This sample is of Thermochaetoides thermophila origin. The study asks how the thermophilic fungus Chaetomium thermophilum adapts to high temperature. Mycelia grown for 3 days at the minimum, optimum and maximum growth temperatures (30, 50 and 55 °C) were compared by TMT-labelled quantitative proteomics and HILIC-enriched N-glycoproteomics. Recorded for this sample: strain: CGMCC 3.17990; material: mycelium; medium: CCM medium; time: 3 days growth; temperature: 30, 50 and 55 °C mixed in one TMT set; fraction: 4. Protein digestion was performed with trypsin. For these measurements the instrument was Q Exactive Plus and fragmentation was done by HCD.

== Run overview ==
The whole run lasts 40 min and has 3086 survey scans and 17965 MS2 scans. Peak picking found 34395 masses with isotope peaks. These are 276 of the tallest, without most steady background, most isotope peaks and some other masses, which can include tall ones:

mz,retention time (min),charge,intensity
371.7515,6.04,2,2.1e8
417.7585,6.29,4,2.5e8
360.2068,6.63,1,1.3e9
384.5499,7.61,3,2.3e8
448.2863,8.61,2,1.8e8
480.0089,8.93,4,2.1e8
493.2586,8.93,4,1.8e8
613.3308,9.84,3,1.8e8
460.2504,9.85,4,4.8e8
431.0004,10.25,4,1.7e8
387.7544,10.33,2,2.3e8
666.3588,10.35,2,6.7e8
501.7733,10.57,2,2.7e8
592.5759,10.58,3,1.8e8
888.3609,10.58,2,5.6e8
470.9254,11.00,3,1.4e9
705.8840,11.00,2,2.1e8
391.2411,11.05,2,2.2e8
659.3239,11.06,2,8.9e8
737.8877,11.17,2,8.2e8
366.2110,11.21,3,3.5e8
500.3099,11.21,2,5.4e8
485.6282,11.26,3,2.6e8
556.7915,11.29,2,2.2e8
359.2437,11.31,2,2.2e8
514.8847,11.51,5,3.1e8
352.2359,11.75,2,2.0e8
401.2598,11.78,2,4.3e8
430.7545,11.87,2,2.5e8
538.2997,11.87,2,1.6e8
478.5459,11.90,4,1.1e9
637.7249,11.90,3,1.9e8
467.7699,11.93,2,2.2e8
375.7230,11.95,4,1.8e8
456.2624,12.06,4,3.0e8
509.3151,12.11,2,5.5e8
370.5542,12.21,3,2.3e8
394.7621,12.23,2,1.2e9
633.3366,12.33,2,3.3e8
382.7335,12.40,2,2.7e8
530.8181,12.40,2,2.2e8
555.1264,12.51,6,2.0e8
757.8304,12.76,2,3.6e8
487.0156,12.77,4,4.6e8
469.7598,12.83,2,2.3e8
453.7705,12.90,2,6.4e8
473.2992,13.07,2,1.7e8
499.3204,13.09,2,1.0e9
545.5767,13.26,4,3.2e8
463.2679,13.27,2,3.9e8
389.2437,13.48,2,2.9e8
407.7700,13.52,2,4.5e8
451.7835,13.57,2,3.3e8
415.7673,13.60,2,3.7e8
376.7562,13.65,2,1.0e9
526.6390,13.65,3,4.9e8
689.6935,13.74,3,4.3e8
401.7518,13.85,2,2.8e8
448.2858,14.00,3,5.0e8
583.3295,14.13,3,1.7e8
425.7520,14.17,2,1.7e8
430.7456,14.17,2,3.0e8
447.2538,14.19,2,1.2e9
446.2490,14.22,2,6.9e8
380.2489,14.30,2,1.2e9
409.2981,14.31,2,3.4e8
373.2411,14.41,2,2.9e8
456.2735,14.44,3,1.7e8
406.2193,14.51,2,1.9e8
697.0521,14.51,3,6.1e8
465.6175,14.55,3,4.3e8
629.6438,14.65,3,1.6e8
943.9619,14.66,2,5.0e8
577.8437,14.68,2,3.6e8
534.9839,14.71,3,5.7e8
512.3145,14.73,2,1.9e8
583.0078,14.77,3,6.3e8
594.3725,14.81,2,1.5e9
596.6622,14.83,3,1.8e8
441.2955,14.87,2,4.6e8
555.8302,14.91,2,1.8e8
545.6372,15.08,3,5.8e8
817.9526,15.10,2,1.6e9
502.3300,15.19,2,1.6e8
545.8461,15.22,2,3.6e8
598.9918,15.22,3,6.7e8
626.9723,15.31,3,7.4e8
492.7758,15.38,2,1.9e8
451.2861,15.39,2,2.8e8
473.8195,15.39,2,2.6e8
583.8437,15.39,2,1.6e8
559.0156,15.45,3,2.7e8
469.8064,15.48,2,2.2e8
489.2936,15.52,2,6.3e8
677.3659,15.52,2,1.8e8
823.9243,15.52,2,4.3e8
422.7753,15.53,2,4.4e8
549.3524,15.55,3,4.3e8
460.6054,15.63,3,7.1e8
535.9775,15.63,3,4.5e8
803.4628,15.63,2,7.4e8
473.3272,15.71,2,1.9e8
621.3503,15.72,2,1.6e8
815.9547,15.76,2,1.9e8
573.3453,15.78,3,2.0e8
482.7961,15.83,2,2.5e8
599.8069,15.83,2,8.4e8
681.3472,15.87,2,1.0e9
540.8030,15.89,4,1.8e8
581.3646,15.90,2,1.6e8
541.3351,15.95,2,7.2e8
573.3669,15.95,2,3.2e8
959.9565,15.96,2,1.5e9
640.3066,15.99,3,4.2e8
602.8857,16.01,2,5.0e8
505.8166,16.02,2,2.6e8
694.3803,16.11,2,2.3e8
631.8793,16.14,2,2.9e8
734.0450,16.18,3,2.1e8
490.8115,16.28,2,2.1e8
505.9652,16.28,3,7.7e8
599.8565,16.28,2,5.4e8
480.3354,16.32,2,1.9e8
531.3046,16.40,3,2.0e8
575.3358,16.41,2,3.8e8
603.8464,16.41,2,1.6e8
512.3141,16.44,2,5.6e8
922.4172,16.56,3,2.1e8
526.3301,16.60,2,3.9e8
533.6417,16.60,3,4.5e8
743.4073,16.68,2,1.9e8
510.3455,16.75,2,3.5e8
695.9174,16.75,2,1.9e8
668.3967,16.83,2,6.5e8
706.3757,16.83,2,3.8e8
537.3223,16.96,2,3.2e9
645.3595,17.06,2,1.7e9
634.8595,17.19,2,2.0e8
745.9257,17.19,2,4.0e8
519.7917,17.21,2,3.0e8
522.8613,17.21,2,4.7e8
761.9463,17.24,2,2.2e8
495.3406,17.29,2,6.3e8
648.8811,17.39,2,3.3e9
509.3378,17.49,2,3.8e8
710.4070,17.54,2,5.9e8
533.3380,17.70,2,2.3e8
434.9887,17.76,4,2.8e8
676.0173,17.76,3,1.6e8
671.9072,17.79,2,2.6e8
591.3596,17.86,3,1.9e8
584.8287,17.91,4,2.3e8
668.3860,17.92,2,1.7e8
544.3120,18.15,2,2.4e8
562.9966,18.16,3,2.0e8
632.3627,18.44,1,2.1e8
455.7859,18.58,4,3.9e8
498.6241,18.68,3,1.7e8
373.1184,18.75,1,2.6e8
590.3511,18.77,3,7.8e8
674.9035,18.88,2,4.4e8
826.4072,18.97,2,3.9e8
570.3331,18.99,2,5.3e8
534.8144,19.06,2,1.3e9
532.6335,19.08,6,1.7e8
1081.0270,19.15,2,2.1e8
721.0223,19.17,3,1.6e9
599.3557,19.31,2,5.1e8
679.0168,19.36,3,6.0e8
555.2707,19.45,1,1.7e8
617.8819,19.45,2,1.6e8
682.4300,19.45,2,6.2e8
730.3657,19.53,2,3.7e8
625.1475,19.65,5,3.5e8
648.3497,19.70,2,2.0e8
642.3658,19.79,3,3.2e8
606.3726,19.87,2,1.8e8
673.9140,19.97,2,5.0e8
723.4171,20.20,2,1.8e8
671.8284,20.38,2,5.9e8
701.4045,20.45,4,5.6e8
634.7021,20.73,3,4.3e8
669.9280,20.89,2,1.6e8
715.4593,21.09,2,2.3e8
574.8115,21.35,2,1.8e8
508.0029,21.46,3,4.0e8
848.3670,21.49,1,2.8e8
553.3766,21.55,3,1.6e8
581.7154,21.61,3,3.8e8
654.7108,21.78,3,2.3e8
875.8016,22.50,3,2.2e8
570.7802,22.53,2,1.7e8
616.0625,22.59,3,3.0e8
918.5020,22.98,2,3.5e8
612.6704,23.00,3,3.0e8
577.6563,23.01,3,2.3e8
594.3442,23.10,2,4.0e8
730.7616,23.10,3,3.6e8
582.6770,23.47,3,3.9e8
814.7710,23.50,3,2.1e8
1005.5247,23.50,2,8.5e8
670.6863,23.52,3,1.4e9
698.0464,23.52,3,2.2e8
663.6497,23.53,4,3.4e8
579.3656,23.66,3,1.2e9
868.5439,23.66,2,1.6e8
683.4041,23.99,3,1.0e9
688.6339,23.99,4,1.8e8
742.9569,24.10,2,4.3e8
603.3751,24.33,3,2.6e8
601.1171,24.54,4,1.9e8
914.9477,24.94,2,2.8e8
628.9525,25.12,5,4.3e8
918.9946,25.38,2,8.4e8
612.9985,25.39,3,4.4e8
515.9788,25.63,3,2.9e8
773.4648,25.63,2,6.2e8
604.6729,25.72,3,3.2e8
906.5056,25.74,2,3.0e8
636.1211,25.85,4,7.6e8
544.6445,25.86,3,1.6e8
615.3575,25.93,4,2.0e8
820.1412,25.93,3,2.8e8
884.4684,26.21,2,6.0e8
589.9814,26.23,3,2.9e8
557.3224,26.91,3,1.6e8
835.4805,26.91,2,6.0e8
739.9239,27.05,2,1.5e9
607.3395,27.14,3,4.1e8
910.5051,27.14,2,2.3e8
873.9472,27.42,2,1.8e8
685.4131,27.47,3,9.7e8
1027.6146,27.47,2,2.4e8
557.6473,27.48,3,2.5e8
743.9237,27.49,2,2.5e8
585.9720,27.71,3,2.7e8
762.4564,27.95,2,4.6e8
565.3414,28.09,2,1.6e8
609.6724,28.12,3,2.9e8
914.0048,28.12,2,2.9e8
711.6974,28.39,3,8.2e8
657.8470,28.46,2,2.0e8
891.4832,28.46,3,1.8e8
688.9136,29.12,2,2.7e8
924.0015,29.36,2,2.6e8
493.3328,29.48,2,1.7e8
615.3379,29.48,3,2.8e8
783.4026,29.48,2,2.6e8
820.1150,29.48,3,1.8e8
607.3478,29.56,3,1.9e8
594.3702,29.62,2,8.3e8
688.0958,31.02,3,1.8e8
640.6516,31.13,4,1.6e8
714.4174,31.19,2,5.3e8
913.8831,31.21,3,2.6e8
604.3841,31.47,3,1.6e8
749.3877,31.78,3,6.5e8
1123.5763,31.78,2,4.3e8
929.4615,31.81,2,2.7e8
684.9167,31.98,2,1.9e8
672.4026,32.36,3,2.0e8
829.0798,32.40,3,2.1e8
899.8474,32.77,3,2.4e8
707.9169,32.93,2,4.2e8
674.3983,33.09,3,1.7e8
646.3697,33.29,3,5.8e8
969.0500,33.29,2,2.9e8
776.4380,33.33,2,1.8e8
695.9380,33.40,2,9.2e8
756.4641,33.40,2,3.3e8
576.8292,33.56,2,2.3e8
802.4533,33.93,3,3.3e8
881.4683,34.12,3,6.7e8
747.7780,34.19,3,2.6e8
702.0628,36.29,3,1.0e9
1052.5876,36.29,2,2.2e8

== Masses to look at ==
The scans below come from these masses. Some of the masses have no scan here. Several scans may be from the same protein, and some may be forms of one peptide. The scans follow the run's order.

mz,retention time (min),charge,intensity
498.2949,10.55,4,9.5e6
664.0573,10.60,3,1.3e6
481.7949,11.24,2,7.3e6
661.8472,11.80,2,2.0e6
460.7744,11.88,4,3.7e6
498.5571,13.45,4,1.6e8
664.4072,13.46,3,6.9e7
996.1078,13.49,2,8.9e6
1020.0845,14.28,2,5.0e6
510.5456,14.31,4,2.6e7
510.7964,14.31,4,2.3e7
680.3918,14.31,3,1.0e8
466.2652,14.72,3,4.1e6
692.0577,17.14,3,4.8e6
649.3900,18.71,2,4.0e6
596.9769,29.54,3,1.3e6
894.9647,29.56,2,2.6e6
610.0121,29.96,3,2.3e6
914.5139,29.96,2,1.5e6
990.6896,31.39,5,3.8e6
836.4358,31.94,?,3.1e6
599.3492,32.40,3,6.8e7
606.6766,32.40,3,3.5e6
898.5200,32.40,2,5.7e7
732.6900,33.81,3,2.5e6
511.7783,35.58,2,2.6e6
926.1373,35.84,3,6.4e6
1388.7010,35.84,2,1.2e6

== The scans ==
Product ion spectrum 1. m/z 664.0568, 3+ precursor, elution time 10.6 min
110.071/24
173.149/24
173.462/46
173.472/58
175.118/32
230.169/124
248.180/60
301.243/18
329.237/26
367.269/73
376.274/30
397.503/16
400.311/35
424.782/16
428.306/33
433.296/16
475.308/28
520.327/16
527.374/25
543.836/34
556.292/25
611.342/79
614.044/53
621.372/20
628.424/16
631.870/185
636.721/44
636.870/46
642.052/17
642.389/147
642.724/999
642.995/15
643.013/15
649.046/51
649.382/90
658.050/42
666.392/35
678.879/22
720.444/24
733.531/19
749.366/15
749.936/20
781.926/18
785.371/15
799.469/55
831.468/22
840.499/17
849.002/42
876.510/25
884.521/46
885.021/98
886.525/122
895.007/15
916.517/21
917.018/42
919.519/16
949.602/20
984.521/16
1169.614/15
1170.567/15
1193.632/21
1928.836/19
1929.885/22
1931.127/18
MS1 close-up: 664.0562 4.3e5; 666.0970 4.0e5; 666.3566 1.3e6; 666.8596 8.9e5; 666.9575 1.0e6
Peaks accounted for: 376.27: y(1), 733.53: y(2), 367.27: y(2)++, 424.78: y(3)++, 949.60: y(4), 475.31: y(4)++, 543.84: y(5)++, 781.93: y(9)++, 831.47: y(10)++, 329.24: b(1), 428.31: b(2), 527.37: b(3), 628.42: b(4), 749.94: y(9)-CH4SO++, 799.47: y(10)-CH4SO++, 840.50: b(6)-CH4SO, 1193.63: b(9)-CH4SO, 301.24: a(1), 400.31: a(2), 642.72: precursor-CH4SO+++, 658.05: precursor-H2O+++, 110.07: imm. H, 230.17: cleaved tag
Call: [TMT6plex]-VVVTM[Oxidation]EHTDK[TMT6plex]K[TMT6plex]
Chance of being right: 90%
From: Succinyl-CoA:3-ketoacid-coenzyme A transferase (CTHT_0017510, G0S2K1, Chaetomium thermophilum)

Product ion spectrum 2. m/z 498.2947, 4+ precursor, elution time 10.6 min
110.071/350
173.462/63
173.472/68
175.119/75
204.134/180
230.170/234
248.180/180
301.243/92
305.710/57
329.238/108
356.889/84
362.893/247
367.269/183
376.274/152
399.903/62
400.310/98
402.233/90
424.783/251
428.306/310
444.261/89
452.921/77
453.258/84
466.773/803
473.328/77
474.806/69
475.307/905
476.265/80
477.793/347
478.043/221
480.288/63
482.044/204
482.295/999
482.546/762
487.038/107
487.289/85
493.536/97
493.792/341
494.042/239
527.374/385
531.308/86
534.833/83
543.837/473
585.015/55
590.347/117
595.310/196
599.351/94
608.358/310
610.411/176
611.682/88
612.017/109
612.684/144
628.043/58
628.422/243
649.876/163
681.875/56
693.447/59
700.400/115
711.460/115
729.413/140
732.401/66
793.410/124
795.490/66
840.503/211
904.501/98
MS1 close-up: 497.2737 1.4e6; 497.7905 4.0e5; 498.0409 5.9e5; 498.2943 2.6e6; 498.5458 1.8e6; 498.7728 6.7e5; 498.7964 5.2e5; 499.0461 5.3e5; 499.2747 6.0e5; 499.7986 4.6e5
The same neutral mass as scan 1, at another charge and at about the same time. Shared peaks include that scan's b(2), b(3), b(4), y(1), y(2)++, y(3)++, y(4)++ and y(5)++.
Peaks accounted for: 376.27: y(1), 367.27: y(2)++, 424.78: y(3)++, 475.31: y(4)++, 543.84: y(5)++, 362.89: y(5)+++, 608.36: y(6)++, 681.88: y(7)++, 732.40: y(8)++, 329.24: b(1), 428.31: b(2), 527.37: b(3), 628.42: b(4), 904.50: b(6), 534.83: y(5)-H2O++, 599.35: y(6)-H2O++, 649.88: y(7)-CH4SO++, 700.40: y(8)-CH4SO++, 610.41: b(4)-H2O, 711.46: b(5)-CH4SO, 840.50: b(6)-CH4SO, 301.24: a(1), 400.31: a(2), 482.30: precursor-CH4SO++++, 493.79: precursor-H2O++++, 494.04: precursor-NH3++++, 110.07: imm. H, 230.17: cleaved tag, 482.55: precursor-CH4SO++++ isotope
Call: [TMT6plex]-VVVTM[Oxidation]EHTDK[TMT6plex]K[TMT6plex]
Chance of being right: 99%
From: Succinyl-CoA:3-ketoacid-coenzyme A transferase (CTHT_0017510, G0S2K1, Chaetomium thermophilum)

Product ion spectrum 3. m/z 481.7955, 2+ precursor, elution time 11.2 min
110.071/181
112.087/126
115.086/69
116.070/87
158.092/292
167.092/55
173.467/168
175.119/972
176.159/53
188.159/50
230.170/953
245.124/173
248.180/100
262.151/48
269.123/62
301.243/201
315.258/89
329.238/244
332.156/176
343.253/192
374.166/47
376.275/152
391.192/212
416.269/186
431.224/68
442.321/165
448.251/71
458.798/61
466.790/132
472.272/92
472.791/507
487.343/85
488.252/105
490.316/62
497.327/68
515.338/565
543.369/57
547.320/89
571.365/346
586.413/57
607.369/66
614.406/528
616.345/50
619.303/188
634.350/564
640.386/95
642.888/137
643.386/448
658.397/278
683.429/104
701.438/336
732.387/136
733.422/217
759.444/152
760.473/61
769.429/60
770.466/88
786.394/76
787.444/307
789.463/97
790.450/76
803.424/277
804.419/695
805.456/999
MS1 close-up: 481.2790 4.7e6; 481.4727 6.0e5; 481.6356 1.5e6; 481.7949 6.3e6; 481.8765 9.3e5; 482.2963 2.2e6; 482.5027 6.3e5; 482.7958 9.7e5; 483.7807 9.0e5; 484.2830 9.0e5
Peaks accounted for: 175.12: y(1), 262.15: y(2), 448.25: y(4), 547.32: y(5), 634.35: y(6), 329.24: b(1), 416.27: b(2), 515.34: b(3), 614.41: b(4), 701.44: b(5), 158.09: y(1)-NH3, 245.12: y(2)-NH3, 332.16: y(3)-NH3, 431.22: y(4)-NH3, 616.35: y(6)-H2O, 497.33: b(3)-H2O, 683.43: b(5)-H2O, 770.47: b(6)-H2O, 301.24: a(1), 487.34: a(3), 586.41: a(4), 472.79: precursor-H2O++, 112.09: imm. R-NH3, 230.17: cleaved tag
Call: [TMT6plex]-VSVVSSR
Chance of being right: 99%
From: Uncharacterized protein (CTHT_0003030, G0RZI0, Chaetomium thermophilum)

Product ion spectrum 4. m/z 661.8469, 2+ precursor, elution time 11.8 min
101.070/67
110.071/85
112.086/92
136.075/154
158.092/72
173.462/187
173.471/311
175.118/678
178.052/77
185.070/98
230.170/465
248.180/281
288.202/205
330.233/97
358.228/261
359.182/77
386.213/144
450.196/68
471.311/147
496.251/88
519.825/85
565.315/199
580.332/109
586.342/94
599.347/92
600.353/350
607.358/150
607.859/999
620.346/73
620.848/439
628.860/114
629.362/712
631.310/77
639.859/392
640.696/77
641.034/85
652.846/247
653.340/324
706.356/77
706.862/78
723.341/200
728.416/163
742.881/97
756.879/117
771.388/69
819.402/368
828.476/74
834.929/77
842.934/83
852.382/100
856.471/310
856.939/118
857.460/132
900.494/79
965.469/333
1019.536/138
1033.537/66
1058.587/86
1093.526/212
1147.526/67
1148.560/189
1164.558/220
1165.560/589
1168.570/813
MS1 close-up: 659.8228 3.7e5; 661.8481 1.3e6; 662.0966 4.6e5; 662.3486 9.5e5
Peaks accounted for: 175.12: y(1), 723.34: y(5), 852.38: y(6), 965.47: y(7), 358.23: b(1), 471.31: b(2), 600.35: b(3), 728.42: b(4), 856.47: b(5), 1019.54: b(6), 158.09: y(1)-NH3, 450.20: y(3)-NH3, 330.23: a(1), 828.48: a(5), 652.85: precursor-H2O++, 653.34: precursor-NH3++, 101.07: imm. Q, 112.09: imm. R-NH3, 136.08: imm. Y, 230.17: cleaved tag
Call: [TMT6plex]-QLEQQYER
Chance of being right: 99%
From: Bromo domain-containing protein (CTHT_0015200, G0S1X6, Chaetomium thermophilum)

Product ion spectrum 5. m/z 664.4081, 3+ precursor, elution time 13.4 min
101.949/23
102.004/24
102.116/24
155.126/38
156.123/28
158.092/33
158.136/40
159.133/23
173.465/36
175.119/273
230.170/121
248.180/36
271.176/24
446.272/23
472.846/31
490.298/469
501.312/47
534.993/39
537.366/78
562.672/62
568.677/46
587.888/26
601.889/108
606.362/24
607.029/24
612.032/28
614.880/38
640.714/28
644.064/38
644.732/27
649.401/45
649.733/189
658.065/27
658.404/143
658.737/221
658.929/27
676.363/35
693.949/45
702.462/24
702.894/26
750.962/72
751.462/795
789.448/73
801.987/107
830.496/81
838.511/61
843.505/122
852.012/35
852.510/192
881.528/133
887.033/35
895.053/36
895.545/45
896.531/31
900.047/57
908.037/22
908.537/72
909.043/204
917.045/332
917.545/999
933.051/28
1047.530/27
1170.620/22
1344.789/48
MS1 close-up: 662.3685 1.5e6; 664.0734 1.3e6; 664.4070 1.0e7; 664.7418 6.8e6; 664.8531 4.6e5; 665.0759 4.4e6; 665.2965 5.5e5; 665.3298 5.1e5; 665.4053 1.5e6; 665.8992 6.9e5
Peaks accounted for: 175.12: y(1), 490.30: y(4), 676.36: y(6), 789.45: y(7), 1047.53: y(9), 702.89: y(10)++, 472.85: b(2)++, 537.37: b(3)++, 601.89: b(4)++, 693.95: b(6)++, 751.46: b(7)++, 801.99: b(8)++, 852.51: b(9)++, 909.04: b(10)++, 158.09: y(1)-NH3, 271.18: y(2)-NH3, 843.51: b(9)-H2O++, 900.05: b(10)-H2O++, 658.40: precursor-H2O+++, 658.74: precursor-NH3+++, 230.17: cleaved tag
Call: [TMT6plex]-K[TMT6plex]K[TMT6plex]EELADTTLR
Chance of being right: 99%
From: G protein beta subunit-like protein (CTHT_0026600, G0S6L1, Chaetomium thermophilum)

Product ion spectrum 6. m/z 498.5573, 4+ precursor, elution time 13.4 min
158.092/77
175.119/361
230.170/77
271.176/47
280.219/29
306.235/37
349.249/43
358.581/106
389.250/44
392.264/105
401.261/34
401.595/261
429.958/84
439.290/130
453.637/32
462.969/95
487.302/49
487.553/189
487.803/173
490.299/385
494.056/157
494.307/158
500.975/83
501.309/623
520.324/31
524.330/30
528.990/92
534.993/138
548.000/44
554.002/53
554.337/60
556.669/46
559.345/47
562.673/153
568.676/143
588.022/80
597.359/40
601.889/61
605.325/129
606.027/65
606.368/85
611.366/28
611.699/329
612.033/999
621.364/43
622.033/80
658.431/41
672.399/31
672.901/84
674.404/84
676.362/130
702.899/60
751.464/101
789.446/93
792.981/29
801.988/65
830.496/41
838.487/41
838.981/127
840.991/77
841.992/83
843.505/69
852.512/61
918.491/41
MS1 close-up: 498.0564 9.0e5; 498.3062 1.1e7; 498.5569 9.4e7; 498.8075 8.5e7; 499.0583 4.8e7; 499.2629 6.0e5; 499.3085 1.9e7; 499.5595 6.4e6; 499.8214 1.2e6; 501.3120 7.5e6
The same neutral mass as scan 5, in a different charge state and at about the same time. Shared peaks include that scan's b(7)++, b(8)++, b(9)++, y(1), y(4), y(6), y(7) and y(10)++.
Peaks accounted for: 175.12: y(1), 389.25: y(3), 490.30: y(4), 605.33: y(5), 676.36: y(6), 789.45: y(7), 918.49: y(8), 702.90: y(10)++, 358.58: b(3)+++, 601.89: b(4)++, 401.60: b(4)+++, 658.43: b(5)++, 439.29: b(5)+++, 462.97: b(6)+++, 751.46: b(7)++, 501.31: b(7)+++, 801.99: b(8)++, 534.99: b(8)+++, 852.51: b(9)++, 568.68: b(9)+++, 606.37: b(10)+++, 158.09: y(1)-NH3, 271.18: y(2)-NH3, 792.98: b(8)-H2O++, 843.51: b(9)-H2O++, 494.06: precursor-H2O++++, 230.17: cleaved tag, 494.31: precursor-H2O++++ isotope
Call: [TMT6plex]-K[TMT6plex]K[TMT6plex]EELADTTLR
Chance of being right: 99%
From: G protein beta subunit-like protein (CTHT_0026600, G0S6L1, Chaetomium thermophilum)

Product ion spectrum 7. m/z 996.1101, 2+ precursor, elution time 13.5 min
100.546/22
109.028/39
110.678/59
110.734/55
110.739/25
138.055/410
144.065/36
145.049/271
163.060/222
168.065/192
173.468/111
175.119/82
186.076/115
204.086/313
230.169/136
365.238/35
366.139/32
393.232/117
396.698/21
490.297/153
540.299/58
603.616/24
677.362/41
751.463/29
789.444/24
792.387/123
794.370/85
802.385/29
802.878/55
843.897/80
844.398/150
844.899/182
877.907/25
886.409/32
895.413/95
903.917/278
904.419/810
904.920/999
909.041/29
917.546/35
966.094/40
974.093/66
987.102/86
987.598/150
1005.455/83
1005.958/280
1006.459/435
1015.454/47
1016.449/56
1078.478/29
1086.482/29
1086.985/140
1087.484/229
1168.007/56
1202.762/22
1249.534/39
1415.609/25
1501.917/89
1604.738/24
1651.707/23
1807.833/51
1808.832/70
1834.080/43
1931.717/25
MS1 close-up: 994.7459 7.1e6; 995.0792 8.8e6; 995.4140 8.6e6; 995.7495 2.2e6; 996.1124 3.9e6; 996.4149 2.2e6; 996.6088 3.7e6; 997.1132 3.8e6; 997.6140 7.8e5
The same neutral mass as scan 5, in a different charge state and at about the same time. Shared peaks include scan 5's b(7)++, y(1), y(4) and y(7).
Peaks accounted for: 175.12: y(1), 490.30: y(4), 789.44: y(7), 1202.76: b(4), 1501.92: b(7), 751.46: b(7)++, 987.10: precursor-H2O++, 987.60: precursor-NH3++, 230.17: cleaved tag
Call: [TMT6plex]-K[TMT6plex]K[TMT6plex]EELADTTLR
Chance of being right: 90%
From: G protein beta subunit-like protein (CTHT_0026600, G0S6L1, Chaetomium thermophilum)

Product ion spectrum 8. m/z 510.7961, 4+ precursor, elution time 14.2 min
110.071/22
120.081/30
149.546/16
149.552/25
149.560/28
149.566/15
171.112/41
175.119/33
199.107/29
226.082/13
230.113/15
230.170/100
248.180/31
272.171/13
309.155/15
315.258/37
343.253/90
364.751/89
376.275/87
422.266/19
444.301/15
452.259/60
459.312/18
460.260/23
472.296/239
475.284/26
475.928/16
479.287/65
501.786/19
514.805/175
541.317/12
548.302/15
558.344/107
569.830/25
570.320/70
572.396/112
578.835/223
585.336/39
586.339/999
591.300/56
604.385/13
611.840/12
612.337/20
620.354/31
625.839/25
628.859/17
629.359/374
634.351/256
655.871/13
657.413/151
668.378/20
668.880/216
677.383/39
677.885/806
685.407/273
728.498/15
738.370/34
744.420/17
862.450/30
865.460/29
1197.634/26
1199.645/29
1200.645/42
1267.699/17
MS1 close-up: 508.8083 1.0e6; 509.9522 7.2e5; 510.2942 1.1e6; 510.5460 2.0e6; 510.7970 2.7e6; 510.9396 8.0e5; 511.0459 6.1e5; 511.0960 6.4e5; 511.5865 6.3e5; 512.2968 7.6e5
Peaks accounted for: 376.28: y(1), 572.40: y(3), 728.50: y(4), 364.75: y(4)++, 422.27: y(5)++, 479.29: y(6)++, 514.81: y(7)++, 578.84: y(8)++, 629.36: y(9)++, 677.89: y(10)++, 452.26: y(10)+++, 343.25: b(1), 472.30: b(2), 586.34: b(3), 685.41: b(4), 569.83: y(8)-H2O++, 570.32: y(8)-NH3++, 620.35: y(9)-H2O++, 668.88: y(10)-H2O++, 668.38: b(4)-NH3, 315.26: a(1), 444.30: a(2), 558.34: a(3), 657.41: a(4), 171.11: int PT-CO, 199.11: int PT, 230.11: int TQ, 230.17: cleaved tag
Call: [TMT6plex]-IENVPTQANDRPVK[TMT6plex] as its M+1 isotope
Chance of being right: 99%
From: Peptidyl-prolyl cis-trans isomerase (CTHT_0027920, G0S7F1, Chaetomium thermophilum)

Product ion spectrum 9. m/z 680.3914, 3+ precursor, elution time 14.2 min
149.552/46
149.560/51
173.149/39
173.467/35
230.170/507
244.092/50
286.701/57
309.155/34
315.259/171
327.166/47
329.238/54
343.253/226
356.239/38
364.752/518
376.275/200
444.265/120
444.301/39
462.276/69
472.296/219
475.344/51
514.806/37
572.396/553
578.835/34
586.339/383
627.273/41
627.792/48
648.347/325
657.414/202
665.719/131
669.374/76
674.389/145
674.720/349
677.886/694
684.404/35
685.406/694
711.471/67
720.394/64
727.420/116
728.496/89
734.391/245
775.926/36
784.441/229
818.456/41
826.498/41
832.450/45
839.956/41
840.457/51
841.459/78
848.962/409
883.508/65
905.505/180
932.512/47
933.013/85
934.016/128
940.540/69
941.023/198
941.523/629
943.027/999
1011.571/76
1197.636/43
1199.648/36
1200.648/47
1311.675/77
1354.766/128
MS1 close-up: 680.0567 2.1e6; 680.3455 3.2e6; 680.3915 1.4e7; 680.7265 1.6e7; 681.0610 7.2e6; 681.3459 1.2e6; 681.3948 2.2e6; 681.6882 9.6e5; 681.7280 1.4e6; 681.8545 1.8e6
Peaks accounted for: 376.28: y(1), 475.34: y(2), 572.40: y(3), 286.70: y(3)++, 728.50: y(4), 364.75: y(4)++, 514.81: y(7)++, 578.84: y(8)++, 1354.77: y(10), 677.89: y(10)++, 727.42: y(11)++, 784.44: y(12)++, 848.96: y(13)++, 343.25: b(1), 472.30: b(2), 586.34: b(3), 685.41: b(4), 883.51: b(6), 1011.57: b(7), 1311.68: b(10), 734.39: b(11)++, 832.45: b(13)++, 711.47: y(4)-NH3, 356.24: y(4)-NH3++, 826.50: y(5)-NH3, 940.54: y(6)-NH3, 669.37: y(10)-NH3++, 775.93: y(12)-NH3++, 839.96: y(13)-H2O++, 315.26: a(1), 444.30: a(2), 657.41: a(4), 674.39: precursor-H2O+++, 674.72: precursor-NH3+++, 244.09: int EN, 309.16: int PTQ-H2O, 327.17: int PTQ, 627.27: int PTQAND, 230.17: cleaved tag, 840.46: y(13)-H2O++ isotope
Call: [TMT6plex]-IENVPTQANDRPVK[TMT6plex]
Chance of being right: 99%
From: Peptidyl-prolyl cis-trans isomerase (CTHT_0027920, G0S7F1, Chaetomium thermophilum)

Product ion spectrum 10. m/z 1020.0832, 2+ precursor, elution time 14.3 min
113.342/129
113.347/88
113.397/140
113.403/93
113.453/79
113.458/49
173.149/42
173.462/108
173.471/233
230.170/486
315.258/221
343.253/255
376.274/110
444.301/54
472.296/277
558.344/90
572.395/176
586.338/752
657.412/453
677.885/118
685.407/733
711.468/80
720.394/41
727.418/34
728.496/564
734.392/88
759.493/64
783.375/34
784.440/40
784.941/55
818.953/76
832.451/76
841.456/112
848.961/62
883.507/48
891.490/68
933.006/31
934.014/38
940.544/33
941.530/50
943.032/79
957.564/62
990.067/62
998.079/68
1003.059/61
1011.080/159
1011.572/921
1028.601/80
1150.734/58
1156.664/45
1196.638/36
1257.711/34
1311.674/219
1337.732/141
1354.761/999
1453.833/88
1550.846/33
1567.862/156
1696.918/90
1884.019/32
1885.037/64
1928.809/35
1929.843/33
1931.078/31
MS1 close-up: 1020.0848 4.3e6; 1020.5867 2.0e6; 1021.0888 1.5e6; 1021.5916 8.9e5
Same neutral mass as scan 9, at another charge and at about the same time. Recurring here: that scan's y(1), y(3), y(4), y(10), y(10)++, y(11)++, y(12)++ and y(13)++.
Peaks accounted for: 376.27: y(1), 572.40: y(3), 728.50: y(4), 957.56: y(6), 1028.60: y(7), 1156.66: y(8), 1257.71: y(9), 1354.76: y(10), 677.89: y(10)++, 1453.83: y(11), 727.42: y(11)++, 1567.86: y(12), 784.44: y(12)++, 1696.92: y(13), 848.96: y(13)++, 343.25: b(1), 472.30: b(2), 586.34: b(3), 685.41: b(4), 883.51: b(6), 1011.57: b(7), 1196.64: b(9), 1311.67: b(10), 734.39: b(11)++, 832.45: b(13)++, 711.47: y(4)-NH3, 940.54: y(6)-NH3, 1337.73: y(10)-NH3, 1550.85: y(12)-NH3, 315.26: a(1), 444.30: a(2), 558.34: a(3), 657.41: a(4), 1011.08: precursor-H2O++, 230.17: cleaved tag, 784.94: y(12)++ isotope
Call: [TMT6plex]-IENVPTQANDRPVK[TMT6plex]
Chance of being right: 99%
From: Peptidyl-prolyl cis-trans isomerase (CTHT_0027920, G0S7F1, Chaetomium thermophilum)

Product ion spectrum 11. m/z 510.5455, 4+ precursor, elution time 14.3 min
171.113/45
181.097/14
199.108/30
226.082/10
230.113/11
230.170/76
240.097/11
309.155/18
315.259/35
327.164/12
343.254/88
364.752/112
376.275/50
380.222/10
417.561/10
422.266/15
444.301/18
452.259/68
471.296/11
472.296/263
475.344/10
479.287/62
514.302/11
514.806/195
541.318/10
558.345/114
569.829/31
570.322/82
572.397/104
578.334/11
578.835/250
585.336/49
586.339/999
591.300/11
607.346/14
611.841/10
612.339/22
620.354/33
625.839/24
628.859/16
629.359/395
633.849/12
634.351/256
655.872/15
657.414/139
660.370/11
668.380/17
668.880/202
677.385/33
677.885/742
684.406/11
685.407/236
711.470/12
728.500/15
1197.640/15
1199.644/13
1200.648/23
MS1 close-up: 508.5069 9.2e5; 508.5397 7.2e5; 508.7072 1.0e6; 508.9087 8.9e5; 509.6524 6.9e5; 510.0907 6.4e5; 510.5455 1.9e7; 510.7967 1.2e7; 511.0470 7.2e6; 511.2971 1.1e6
The same neutral mass as scan 9, at another charge and at about the same time. Shared peaks include scan 9's y(1), y(2), y(3), y(4), y(4)++, y(7)++, y(8)++ and y(10)++.
Peaks accounted for: 376.28: y(1), 475.34: y(2), 572.40: y(3), 728.50: y(4), 364.75: y(4)++, 422.27: y(5)++, 479.29: y(6)++, 514.81: y(7)++, 578.84: y(8)++, 629.36: y(9)++, 677.89: y(10)++, 452.26: y(10)+++, 343.25: b(1), 472.30: b(2), 586.34: b(3), 685.41: b(4), 711.47: y(4)-NH3, 569.83: y(8)-H2O++, 570.32: y(8)-NH3++, 620.35: y(9)-H2O++, 668.88: y(10)-H2O++, 668.38: b(4)-NH3, 315.26: a(1), 444.30: a(2), 558.35: a(3), 657.41: a(4), 171.11: int PT-CO, 181.10: int PT-H2O, 199.11: int PT, 230.11: int TQ, 309.16: int PTQ-H2O, 327.16: int PTQ, 230.17: cleaved tag
Call: [TMT6plex]-IENVPTQANDRPVK[TMT6plex]
Chance of being right: 99%
From: Peptidyl-prolyl cis-trans isomerase (CTHT_0027920, G0S7F1, Chaetomium thermophilum)

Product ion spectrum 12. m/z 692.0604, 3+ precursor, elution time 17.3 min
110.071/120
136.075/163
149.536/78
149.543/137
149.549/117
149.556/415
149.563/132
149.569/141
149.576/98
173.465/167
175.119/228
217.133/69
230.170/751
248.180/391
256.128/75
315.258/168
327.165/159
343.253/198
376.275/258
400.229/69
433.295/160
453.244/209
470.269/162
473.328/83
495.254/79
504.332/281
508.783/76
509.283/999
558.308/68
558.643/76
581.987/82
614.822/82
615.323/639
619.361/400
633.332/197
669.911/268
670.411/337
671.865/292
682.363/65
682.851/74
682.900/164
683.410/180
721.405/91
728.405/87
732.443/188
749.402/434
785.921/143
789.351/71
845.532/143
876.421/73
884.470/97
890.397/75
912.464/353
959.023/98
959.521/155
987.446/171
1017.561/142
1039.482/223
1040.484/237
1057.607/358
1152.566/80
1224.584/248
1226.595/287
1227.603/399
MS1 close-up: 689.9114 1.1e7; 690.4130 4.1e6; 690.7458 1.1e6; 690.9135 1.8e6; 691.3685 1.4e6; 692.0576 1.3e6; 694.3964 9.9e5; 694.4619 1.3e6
Peaks accounted for: 376.28: y(1), 433.30: y(2), 504.33: y(3), 619.36: y(4), 732.44: y(5), 845.53: y(6), 1057.61: y(8), 1017.56: b(5), 509.28: b(5)++, 615.32: b(7)++, 671.87: b(8)++, 728.41: b(9)++, 785.92: b(10)++, 230.17: cleaved tag
Call: [TMT6plex]-K[TMT6plex]GEEDPDLIN[Deamidated]AGK[TMT6plex]
Chance of being right: 99%
From: Succinyl-CoA:3-ketoacid-coenzyme A transferase (CTHT_0017510, G0S2K1, Chaetomium thermophilum)

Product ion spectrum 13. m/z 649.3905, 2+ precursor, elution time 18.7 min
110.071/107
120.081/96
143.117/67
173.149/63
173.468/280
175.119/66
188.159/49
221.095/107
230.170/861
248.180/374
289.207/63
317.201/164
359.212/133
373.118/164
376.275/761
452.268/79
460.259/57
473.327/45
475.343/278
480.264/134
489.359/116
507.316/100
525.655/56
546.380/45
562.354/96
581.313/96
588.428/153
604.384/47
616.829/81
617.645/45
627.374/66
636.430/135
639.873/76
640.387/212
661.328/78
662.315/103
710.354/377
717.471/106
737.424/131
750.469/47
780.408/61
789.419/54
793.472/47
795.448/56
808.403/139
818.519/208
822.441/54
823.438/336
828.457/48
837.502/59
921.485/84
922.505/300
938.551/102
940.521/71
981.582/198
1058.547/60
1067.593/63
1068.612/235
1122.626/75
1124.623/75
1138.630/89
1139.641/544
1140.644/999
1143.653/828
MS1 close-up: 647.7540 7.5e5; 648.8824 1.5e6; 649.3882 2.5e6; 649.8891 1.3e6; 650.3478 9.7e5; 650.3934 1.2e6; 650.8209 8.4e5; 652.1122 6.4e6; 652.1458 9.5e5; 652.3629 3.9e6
Peaks accounted for: 376.28: y(1), 475.34: y(2), 588.43: y(3), 717.47: y(4), 818.52: y(5), 981.58: y(6), 317.20: b(1), 480.26: b(2), 581.31: b(3), 710.35: b(4), 823.44: b(5), 922.51: b(6), 289.21: a(1), 452.27: a(2), 795.45: a(5), 640.39: precursor-H2O++, 230.17: cleaved tag
Call: [TMT6plex]-SYTEIVK[TMT6plex]
Chance of being right: 99%
From: tRNA-dihydrouridine synthase-like protein (CTHT_0053870, G0SBK2, Chaetomium thermophilum)

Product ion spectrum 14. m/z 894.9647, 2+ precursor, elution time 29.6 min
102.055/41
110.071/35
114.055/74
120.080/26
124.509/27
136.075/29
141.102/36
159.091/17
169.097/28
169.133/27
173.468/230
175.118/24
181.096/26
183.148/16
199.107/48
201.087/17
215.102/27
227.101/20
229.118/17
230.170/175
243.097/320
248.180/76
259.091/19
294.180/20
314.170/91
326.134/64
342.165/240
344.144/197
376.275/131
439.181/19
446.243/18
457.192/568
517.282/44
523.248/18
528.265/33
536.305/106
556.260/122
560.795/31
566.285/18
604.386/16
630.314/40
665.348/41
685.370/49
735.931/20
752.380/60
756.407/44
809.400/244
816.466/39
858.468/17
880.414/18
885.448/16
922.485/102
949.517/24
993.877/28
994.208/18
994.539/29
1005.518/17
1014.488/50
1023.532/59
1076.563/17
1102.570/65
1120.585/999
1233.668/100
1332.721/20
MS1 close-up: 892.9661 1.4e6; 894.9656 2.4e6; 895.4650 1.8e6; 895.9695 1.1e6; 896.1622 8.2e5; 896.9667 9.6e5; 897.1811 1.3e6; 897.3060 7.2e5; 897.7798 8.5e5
Peaks accounted for: 376.28: y(1), 536.31: y(2), 665.35: y(3), 752.38: y(4), 809.40: y(5), 922.49: y(6), 1023.53: y(7), 1120.59: y(8), 560.80: y(8)++, 1233.67: y(9), 114.06: b(1), 243.10: b(2), 342.17: b(3), 457.19: b(4), 556.26: b(5), 1005.52: y(7)-H2O, 1102.57: y(8)-H2O, 439.18: b(4)-H2O, 215.10: a(2), 314.17: a(3), 528.27: a(5), 181.10: int PT-H2O, 199.11: int PT, 229.12: int EV, 326.13: int EVD-H2O, 344.14: int EVD, 102.06: imm. E, 230.17: cleaved tag
Call: [Acetyl]-AEVDVIPTLGSEC[Carbamidomethyl]K[TMT6plex]
Chance of being right: 99%
From: Protein BZZ1 (CTHT_0052420, G0SDN6, Chaetomium thermophilum)

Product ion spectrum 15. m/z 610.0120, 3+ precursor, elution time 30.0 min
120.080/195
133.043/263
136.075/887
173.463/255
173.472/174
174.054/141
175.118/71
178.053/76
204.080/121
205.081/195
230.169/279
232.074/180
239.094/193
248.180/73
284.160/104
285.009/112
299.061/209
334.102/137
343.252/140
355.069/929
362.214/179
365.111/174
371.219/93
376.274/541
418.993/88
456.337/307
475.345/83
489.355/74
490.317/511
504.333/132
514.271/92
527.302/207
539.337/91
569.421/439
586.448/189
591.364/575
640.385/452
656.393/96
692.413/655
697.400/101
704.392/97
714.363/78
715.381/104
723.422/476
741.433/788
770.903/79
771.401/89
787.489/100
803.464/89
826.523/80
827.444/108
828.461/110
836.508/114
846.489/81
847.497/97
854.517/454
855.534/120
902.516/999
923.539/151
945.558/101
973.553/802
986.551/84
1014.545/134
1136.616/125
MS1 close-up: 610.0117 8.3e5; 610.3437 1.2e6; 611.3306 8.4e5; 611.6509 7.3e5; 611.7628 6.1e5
Peaks accounted for: 376.27: y(1), 490.32: y(2), 591.36: y(3), 692.41: y(4), 343.25: b(1), 456.34: b(2), 569.42: b(3), 787.49: b(4), 902.52: b(5), 973.55: b(6), 1136.62: b(7), 945.56: a(6), 136.08: imm. Y, 230.17: cleaved tag
Call: [TMT6plex]-LIIW[Dioxidation]DAYTTNK[TMT6plex]
Chance of being right: 90%
From: G protein beta subunit-like protein (CTHT_0026600, G0S6L1, Chaetomium thermophilum)

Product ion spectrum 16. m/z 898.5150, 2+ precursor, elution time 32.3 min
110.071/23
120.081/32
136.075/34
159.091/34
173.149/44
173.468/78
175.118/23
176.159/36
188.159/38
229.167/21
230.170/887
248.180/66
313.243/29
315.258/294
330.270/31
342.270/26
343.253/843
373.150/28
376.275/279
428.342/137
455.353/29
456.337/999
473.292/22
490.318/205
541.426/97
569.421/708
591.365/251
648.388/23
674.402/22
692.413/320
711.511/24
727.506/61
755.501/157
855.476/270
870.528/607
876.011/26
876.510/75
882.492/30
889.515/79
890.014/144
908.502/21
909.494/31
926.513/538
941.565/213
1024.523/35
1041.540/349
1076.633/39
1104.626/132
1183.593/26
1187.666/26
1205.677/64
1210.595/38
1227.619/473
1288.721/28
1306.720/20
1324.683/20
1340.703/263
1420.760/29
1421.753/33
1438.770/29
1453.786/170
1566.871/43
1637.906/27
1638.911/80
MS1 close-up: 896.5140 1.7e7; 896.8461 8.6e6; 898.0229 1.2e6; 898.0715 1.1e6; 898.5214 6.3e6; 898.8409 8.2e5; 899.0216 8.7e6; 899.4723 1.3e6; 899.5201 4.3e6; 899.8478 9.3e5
Against scan 15, the neutral mass is about 32.00 Da lighter. The peaks in common include that scan's b(1), b(2), b(3), y(1), y(2), y(3) and y(4). Shifted by that mass: that scan's b(4) to 755.50, b(5) to 870.53, b(6) to 941.57, b(7) to 1104.63.
Peaks accounted for: 376.28: y(1), 490.32: y(2), 591.37: y(3), 692.41: y(4), 855.48: y(5), 926.51: y(6), 1041.54: y(7), 1227.62: y(8), 1340.70: y(9), 1453.79: y(10), 343.25: b(1), 456.34: b(2), 569.42: b(3), 755.50: b(4), 870.53: b(5), 941.57: b(6), 1104.63: b(7), 1205.68: b(8), 1306.72: b(9), 1420.76: b(10), 473.29: y(2)-NH3, 674.40: y(4)-H2O, 908.50: y(6)-H2O, 909.49: y(6)-NH3, 1210.60: y(8)-NH3, 1187.67: b(8)-H2O, 1288.72: b(9)-H2O, 315.26: a(1), 428.34: a(2), 541.43: a(3), 727.51: a(4), 1076.63: a(7), 889.52: precursor-H2O++, 890.01: precursor-NH3++, 373.15: int WDA, 136.08: imm. Y, 159.09: imm. W, 230.17: cleaved tag, 1421.75: b(10) isotope
Call: [TMT6plex]-LIIWDAYTTNK[TMT6plex]
Chance of being right: 90%
From: G protein beta subunit-like protein (CTHT_0026600, G0S6L1, Chaetomium thermophilum)

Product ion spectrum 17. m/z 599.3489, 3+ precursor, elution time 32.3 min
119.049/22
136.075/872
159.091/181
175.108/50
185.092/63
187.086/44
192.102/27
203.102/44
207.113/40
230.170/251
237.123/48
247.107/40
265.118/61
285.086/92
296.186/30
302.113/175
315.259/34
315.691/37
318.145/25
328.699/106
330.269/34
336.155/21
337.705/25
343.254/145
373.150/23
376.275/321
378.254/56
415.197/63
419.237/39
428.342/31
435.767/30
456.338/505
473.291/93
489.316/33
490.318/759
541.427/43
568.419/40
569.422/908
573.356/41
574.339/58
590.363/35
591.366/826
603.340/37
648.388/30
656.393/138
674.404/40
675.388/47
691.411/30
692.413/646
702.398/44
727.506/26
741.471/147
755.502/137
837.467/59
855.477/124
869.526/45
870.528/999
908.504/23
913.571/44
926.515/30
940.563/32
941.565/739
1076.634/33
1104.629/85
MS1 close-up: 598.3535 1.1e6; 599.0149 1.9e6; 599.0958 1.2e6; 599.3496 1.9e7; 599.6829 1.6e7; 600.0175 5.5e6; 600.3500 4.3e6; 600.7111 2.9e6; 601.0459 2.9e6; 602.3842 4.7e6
The same neutral mass as scan 16, in a different charge state and at about the same time. Shared peaks include scan 16's b(6), b(7), y(1), y(2), y(3), y(4), y(5) and y(6).
Peaks accounted for: 376.28: y(1), 490.32: y(2), 591.37: y(3), 296.19: y(3)++, 692.41: y(4), 855.48: y(5), 926.52: y(6), 343.25: b(1), 456.34: b(2), 569.42: b(3), 755.50: b(4), 870.53: b(5), 941.57: b(6), 1104.63: b(7), 473.29: y(2)-NH3, 573.36: y(3)-H2O, 574.34: y(3)-NH3, 674.40: y(4)-H2O, 675.39: y(4)-NH3, 337.71: y(4)-H2O++, 837.47: y(5)-H2O, 419.24: y(5)-H2O++, 908.50: y(6)-H2O, 315.26: a(1), 428.34: a(2), 541.43: a(3), 727.51: a(4), 913.57: a(6), 1076.63: a(7), 175.11: int TT-CO, 185.09: int TT-H2O, 203.10: int TT, 237.12: int YT-CO, 247.11: int YT-H2O, 265.12: int YT, 302.11: int WD, 318.15: int AYT-H2O, 336.16: int AYT, 373.15: int WDA, 415.20: int IWD, 136.08: imm. Y, 159.09: imm. W, 230.17: cleaved tag
Call: [TMT6plex]-LIIWDAYTTNK[TMT6plex]
Chance of being right: 99%
From: G protein beta subunit-like protein (CTHT_0026600, G0S6L1, Chaetomium thermophilum)

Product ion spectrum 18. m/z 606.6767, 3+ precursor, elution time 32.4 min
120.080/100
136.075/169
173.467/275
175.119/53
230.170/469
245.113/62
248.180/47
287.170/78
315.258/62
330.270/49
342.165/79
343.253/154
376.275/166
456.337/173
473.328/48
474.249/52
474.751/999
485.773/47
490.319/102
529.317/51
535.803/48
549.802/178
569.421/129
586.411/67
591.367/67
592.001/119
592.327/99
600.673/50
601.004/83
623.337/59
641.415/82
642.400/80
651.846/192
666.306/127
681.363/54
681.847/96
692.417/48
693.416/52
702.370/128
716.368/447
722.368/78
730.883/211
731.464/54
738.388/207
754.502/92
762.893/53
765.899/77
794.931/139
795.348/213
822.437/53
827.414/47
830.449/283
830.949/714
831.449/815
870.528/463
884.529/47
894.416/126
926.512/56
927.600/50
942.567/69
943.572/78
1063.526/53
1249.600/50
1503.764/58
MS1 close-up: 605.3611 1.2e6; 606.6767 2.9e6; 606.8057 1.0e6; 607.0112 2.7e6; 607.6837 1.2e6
Against scan 17, this peptide measures about 21.98 Da heavier. Shared peaks include scan 17's b(1), b(2), b(3), y(1), y(2), y(3), y(4) and y(6).
Peaks accounted for: 376.28: y(1), 490.32: y(2), 591.37: y(3), 692.42: y(4), 926.51: y(6), 1063.53: y(7), 1249.60: y(8), 681.85: y(9)++, 738.39: y(10)++, 343.25: b(1), 456.34: b(2), 569.42: b(3), 315.26: a(1), 600.67: precursor-H2O+++, 601.00: precursor-NH3+++, 136.08: imm. Y, 230.17: cleaved tag
Call: [TMT6plex]-LIIWDAYTTNK[TMT6plex] plus a sodium ion in place of a proton (+21.982 Da), site not determined
Chance of being right: 90%
From: G protein beta subunit-like protein (CTHT_0026600, G0S6L1, Chaetomium thermophilum)

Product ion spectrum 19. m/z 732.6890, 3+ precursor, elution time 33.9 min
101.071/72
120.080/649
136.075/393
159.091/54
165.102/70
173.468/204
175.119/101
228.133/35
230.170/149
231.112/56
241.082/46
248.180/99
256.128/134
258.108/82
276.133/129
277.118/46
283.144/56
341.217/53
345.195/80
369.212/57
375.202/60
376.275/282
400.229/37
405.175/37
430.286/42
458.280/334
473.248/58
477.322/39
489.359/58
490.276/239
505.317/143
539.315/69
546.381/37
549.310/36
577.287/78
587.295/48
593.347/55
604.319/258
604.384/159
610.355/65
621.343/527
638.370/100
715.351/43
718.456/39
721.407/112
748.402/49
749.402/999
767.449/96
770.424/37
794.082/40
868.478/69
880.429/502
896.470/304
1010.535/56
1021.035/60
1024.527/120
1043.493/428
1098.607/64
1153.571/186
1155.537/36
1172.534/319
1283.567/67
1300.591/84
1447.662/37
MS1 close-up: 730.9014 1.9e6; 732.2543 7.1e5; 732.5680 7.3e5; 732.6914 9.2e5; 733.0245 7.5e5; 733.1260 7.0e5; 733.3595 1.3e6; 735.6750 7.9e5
Peaks accounted for: 175.12: y(1), 490.28: y(4), 604.32: y(5), 880.43: y(7), 1043.49: y(8), 1172.53: y(9), 1300.59: y(10), 1447.66: y(11), 345.20: b(1), 458.28: b(2), 621.34: b(3), 749.40: b(4), 896.47: b(5), 1024.53: b(6), 1153.57: b(7), 473.25: y(4)-NH3, 587.30: y(5)-NH3, 715.35: y(6)-H2O, 1283.57: y(10)-NH3, 430.29: a(2), 593.35: a(3), 721.41: a(4), 868.48: a(5), 258.11: int QE, 276.13: int QF, 277.12: int FE, 405.18: int FQE, 101.07: imm. Q, 120.08: imm. F, 136.08: imm. Y, 230.17: cleaved tag
Call: [TMT6plex]-DLYQFQEYFENPAFR
Chance of being right: 99%
From: Elongator complex protein 3 (CTHT_0068790, G0SH57, Chaetomium thermophilum)

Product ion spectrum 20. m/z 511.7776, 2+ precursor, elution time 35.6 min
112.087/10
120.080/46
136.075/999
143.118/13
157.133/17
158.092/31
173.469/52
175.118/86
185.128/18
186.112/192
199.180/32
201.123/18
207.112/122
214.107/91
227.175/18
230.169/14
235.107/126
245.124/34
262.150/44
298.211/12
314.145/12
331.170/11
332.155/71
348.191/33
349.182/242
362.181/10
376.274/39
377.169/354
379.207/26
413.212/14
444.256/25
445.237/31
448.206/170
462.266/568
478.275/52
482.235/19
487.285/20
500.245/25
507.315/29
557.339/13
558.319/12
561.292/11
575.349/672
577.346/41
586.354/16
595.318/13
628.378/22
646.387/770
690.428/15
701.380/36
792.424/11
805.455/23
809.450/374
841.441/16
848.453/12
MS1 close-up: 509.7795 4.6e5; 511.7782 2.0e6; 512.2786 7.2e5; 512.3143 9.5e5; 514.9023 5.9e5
Peaks accounted for: none made
Call: no peptide assigned

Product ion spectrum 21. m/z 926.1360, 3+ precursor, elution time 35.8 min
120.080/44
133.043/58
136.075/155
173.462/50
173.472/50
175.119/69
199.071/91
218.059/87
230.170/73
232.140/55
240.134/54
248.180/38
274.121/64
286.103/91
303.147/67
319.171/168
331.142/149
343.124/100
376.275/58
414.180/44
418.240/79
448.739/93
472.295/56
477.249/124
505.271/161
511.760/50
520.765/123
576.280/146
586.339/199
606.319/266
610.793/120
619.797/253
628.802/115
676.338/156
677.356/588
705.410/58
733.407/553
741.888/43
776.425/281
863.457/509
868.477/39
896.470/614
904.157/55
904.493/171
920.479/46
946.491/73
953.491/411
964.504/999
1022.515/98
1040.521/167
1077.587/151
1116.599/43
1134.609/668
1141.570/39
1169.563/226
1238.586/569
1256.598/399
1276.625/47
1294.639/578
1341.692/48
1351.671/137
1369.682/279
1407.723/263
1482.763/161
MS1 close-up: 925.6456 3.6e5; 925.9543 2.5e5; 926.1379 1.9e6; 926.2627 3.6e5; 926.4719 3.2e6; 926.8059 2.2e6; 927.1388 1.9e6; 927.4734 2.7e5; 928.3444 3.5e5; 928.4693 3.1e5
Peaks accounted for: 175.12: y(1), 232.14: y(2), 319.17: y(3), 418.24: y(4), 505.27: y(5), 606.32: y(6), 677.36: y(7), 776.43: y(8), 863.46: y(9), 964.50: y(10), 1077.59: y(11), 1134.61: y(12), 1294.64: y(13), 1407.72: y(14), 472.30: b(2), 586.34: b(3), 733.41: b(4), 896.47: b(5), 953.49: b(6), 1040.52: b(7), 1169.56: b(8), 1256.60: b(9), 1369.68: b(10), 1482.76: b(11), 946.49: y(10)-H2O, 1116.60: y(12)-H2O, 1276.63: y(13)-H2O, 1238.59: b(9)-H2O, 1351.67: b(10)-H2O, 705.41: a(4), 868.48: a(5), 1141.57: a(8), 1341.69: a(10), 218.06: int C[Carbamidomethyl]G, 274.12: int LC[Carbamidomethyl], 331.14: int LC[Carbamidomethyl]G, 120.08: imm. F, 133.04: imm. C(cam), 136.08: imm. Y, 230.17: cleaved tag
Call: [TMT6plex]-ELNFYGSESILC[Carbamidomethyl]GITSVATSVSGR
Chance of being right: 99%
From: G protein beta subunit-like protein (CTHT_0026600, G0S6L1, Chaetomium thermophilum)

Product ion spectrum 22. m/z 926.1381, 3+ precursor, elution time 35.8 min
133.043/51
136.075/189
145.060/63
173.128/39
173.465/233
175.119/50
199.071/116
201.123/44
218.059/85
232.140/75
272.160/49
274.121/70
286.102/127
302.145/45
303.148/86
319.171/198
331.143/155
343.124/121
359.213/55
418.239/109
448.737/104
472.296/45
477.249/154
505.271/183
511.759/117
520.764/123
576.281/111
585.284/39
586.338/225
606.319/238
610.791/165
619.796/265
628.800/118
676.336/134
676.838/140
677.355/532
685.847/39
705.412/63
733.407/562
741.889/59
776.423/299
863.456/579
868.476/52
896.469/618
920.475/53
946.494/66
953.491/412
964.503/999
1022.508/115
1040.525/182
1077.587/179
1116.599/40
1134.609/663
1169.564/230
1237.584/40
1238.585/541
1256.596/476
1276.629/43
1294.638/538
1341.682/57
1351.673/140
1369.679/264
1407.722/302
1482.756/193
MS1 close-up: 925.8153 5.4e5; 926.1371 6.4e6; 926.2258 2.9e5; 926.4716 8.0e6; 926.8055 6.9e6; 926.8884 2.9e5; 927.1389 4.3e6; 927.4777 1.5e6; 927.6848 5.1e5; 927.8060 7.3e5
Same precursor as scan 21 and at about the same time. The peaks in common include that scan's y(7), y(8), y(9), y(10), y(11), y(12), y(13) and y(14).
Peaks accounted for: 175.12: y(1), 232.14: y(2), 319.17: y(3), 418.24: y(4), 505.27: y(5), 606.32: y(6), 677.36: y(7), 776.42: y(8), 863.46: y(9), 964.50: y(10), 1077.59: y(11), 1134.61: y(12), 1294.64: y(13), 1407.72: y(14), 1022.51: y(20)++, 359.21: b(1), 472.30: b(2), 586.34: b(3), 733.41: b(4), 896.47: b(5), 953.49: b(6), 1040.53: b(7), 1169.56: b(8), 1256.60: b(9), 1369.68: b(10), 1482.76: b(11), 302.15: y(3)-NH3, 946.49: y(10)-H2O, 1116.60: y(12)-H2O, 1276.63: y(13)-H2O, 1238.59: b(9)-H2O, 1351.67: b(10)-H2O, 705.41: a(4), 868.48: a(5), 1341.68: a(10), 145.06: int GS, 173.13: int SI-CO, 201.12: int SI, 218.06: int C[Carbamidomethyl]G, 272.16: int GIT, 274.12: int LC[Carbamidomethyl], 331.14: int LC[Carbamidomethyl]G, 133.04: imm. C(cam), 136.08: imm. Y
Call: [TMT6plex]-ELNFYGSESILC[Carbamidomethyl]GITSVATSVSGR
Chance of being right: 99%
From: G protein beta subunit-like protein (CTHT_0026600, G0S6L1, Chaetomium thermophilum)

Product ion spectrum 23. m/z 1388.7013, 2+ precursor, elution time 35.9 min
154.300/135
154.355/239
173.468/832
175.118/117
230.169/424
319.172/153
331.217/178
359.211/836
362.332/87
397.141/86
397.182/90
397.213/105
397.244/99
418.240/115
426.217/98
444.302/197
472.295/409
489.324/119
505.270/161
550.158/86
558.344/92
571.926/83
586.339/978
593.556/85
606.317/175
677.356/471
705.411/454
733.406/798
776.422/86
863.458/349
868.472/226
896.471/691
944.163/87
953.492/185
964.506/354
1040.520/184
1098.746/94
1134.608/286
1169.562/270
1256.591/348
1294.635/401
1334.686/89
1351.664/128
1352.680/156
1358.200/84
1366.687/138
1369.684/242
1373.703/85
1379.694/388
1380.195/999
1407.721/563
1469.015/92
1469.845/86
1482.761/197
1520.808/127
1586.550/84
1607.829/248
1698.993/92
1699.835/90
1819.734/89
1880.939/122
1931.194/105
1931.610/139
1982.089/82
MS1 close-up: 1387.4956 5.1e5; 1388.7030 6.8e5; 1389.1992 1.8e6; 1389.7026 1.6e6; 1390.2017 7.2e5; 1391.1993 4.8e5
Same neutral mass as scan 21, in a different charge state and at about the same time. Shared peaks include that scan's y(6), y(7), y(8), y(9), y(10), y(12), y(13) and y(14).
Peaks accounted for: 175.12: y(1), 319.17: y(3), 418.24: y(4), 505.27: y(5), 606.32: y(6), 677.36: y(7), 776.42: y(8), 863.46: y(9), 964.51: y(10), 1134.61: y(12), 1294.64: y(13), 1407.72: y(14), 1520.81: y(15), 1607.83: y(16), 1880.94: y(19), 359.21: b(1), 472.30: b(2), 586.34: b(3), 733.41: b(4), 896.47: b(5), 953.49: b(6), 1040.52: b(7), 1169.56: b(8), 1256.59: b(9), 1369.68: b(10), 1482.76: b(11), 1699.84: b(13), 1351.66: b(10)-H2O, 331.22: a(1), 444.30: a(2), 558.34: a(3), 705.41: a(4), 868.47: a(5), 1379.69: precursor-H2O++, 1380.20: precursor-NH3++, 230.17: cleaved tag
Call: [TMT6plex]-ELNFYGSESILC[Carbamidomethyl]GITSVATSVSGR
Chance of being right: 99%
From: G protein beta subunit-like protein (CTHT_0026600, G0S6L1, Chaetomium thermophilum)

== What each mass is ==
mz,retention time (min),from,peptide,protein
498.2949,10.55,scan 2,[TMT6plex]-VVVTM[Oxidation]EHTDK[TMT6plex]K[TMT6plex],Succinyl-CoA:3-ketoacid-coenzyme A transferase (G0S2K1)
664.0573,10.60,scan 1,[TMT6plex]-VVVTM[Oxidation]EHTDK[TMT6plex]K[TMT6plex],Succinyl-CoA:3-ketoacid-coenzyme A transferase (G0S2K1)
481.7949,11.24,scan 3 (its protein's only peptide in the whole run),[TMT6plex]-VSVVSSR,Uncharacterized protein (G0RZI0) (rests on one peptide)
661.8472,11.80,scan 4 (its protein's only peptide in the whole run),[TMT6plex]-QLEQQYER,Bromo domain-containing protein (G0S1X6) (rests on one peptide)
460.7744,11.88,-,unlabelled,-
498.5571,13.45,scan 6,[TMT6plex]-K[TMT6plex]K[TMT6plex]EELADTTLR,G protein beta subunit-like protein (G0S6L1)
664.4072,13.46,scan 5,[TMT6plex]-K[TMT6plex]K[TMT6plex]EELADTTLR,G protein beta subunit-like protein (G0S6L1)
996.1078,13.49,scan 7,[TMT6plex]-K[TMT6plex]K[TMT6plex]EELADTTLR,G protein beta subunit-like protein (G0S6L1)
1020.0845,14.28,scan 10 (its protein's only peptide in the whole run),[TMT6plex]-IENVPTQANDRPVK[TMT6plex],Peptidyl-prolyl cis-trans isomerase (G0S7F1) (rests on one peptide)
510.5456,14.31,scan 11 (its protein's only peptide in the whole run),[TMT6plex]-IENVPTQANDRPVK[TMT6plex],Peptidyl-prolyl cis-trans isomerase (G0S7F1) (rests on one peptide)
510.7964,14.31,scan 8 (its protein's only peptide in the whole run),[TMT6plex]-IENVPTQANDRPVK[TMT6plex] as its M+1 isotope,Peptidyl-prolyl cis-trans isomerase (G0S7F1) (rests on one peptide)
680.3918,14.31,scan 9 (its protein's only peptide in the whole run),[TMT6plex]-IENVPTQANDRPVK[TMT6plex],Peptidyl-prolyl cis-trans isomerase (G0S7F1) (rests on one peptide)
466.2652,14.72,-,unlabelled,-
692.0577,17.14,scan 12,[TMT6plex]-K[TMT6plex]GEEDPDLIN[Deamidated]AGK[TMT6plex],Succinyl-CoA:3-ketoacid-coenzyme A transferase (G0S2K1)
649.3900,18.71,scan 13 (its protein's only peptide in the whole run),[TMT6plex]-SYTEIVK[TMT6plex],tRNA-dihydrouridine synthase-like protein (G0SBK2) (rests on one peptide)
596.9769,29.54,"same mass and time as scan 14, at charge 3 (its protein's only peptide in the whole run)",[Acetyl]-AEVDVIPTLGSEC[Carbamidomethyl]K[TMT6plex],Protein BZZ1 (G0SDN6) (rests on one peptide)
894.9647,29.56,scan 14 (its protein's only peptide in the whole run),[Acetyl]-AEVDVIPTLGSEC[Carbamidomethyl]K[TMT6plex],Protein BZZ1 (G0SDN6) (rests on one peptide)
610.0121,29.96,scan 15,[TMT6plex]-LIIW[Dioxidation]DAYTTNK[TMT6plex],G protein beta subunit-like protein (G0S6L1)
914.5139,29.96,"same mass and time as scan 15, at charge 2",[TMT6plex]-LIIW[Dioxidation]DAYTTNK[TMT6plex],G protein beta subunit-like protein (G0S6L1)
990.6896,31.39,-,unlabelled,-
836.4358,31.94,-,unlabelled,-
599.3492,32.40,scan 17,[TMT6plex]-LIIWDAYTTNK[TMT6plex],G protein beta subunit-like protein (G0S6L1)
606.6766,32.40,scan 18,[TMT6plex]-LIIWDAYTTNK[TMT6plex] with a sodium ion in place of a proton (+21.982 Da) (unlocalised),G protein beta subunit-like protein (G0S6L1)
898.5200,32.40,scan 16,[TMT6plex]-LIIWDAYTTNK[TMT6plex],G protein beta subunit-like protein (G0S6L1)
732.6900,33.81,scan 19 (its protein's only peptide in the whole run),[TMT6plex]-DLYQFQEYFENPAFR,Elongator complex protein 3 (G0SH57) (rests on one peptide)
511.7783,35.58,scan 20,unlabelled,-
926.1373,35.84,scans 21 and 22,[TMT6plex]-ELNFYGSESILC[Carbamidomethyl]GITSVATSVSGR,G protein beta subunit-like protein (G0S6L1)
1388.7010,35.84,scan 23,[TMT6plex]-ELNFYGSESILC[Carbamidomethyl]GITSVATSVSGR,G protein beta subunit-like protein (G0S6L1)

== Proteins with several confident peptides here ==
- Scans 1, 2 and 12: 2 peptides of Succinyl-CoA:3-ketoacid-coenzyme A transferase (CTHT_0017510, G0S2K1, Chaetomium thermophilum). These scans cover residues 363-375 and 444-454 of its 523 residues.
- Scans 5, 6, 7, 15, 16, 17, 18, 21, 22 and 23: 3 peptides of G protein beta subunit-like protein (CTHT_0026600, G0S6L1, Chaetomium thermophilum). These scans cover residues 35-45, 95-105 and 278-301 of its 359 residues.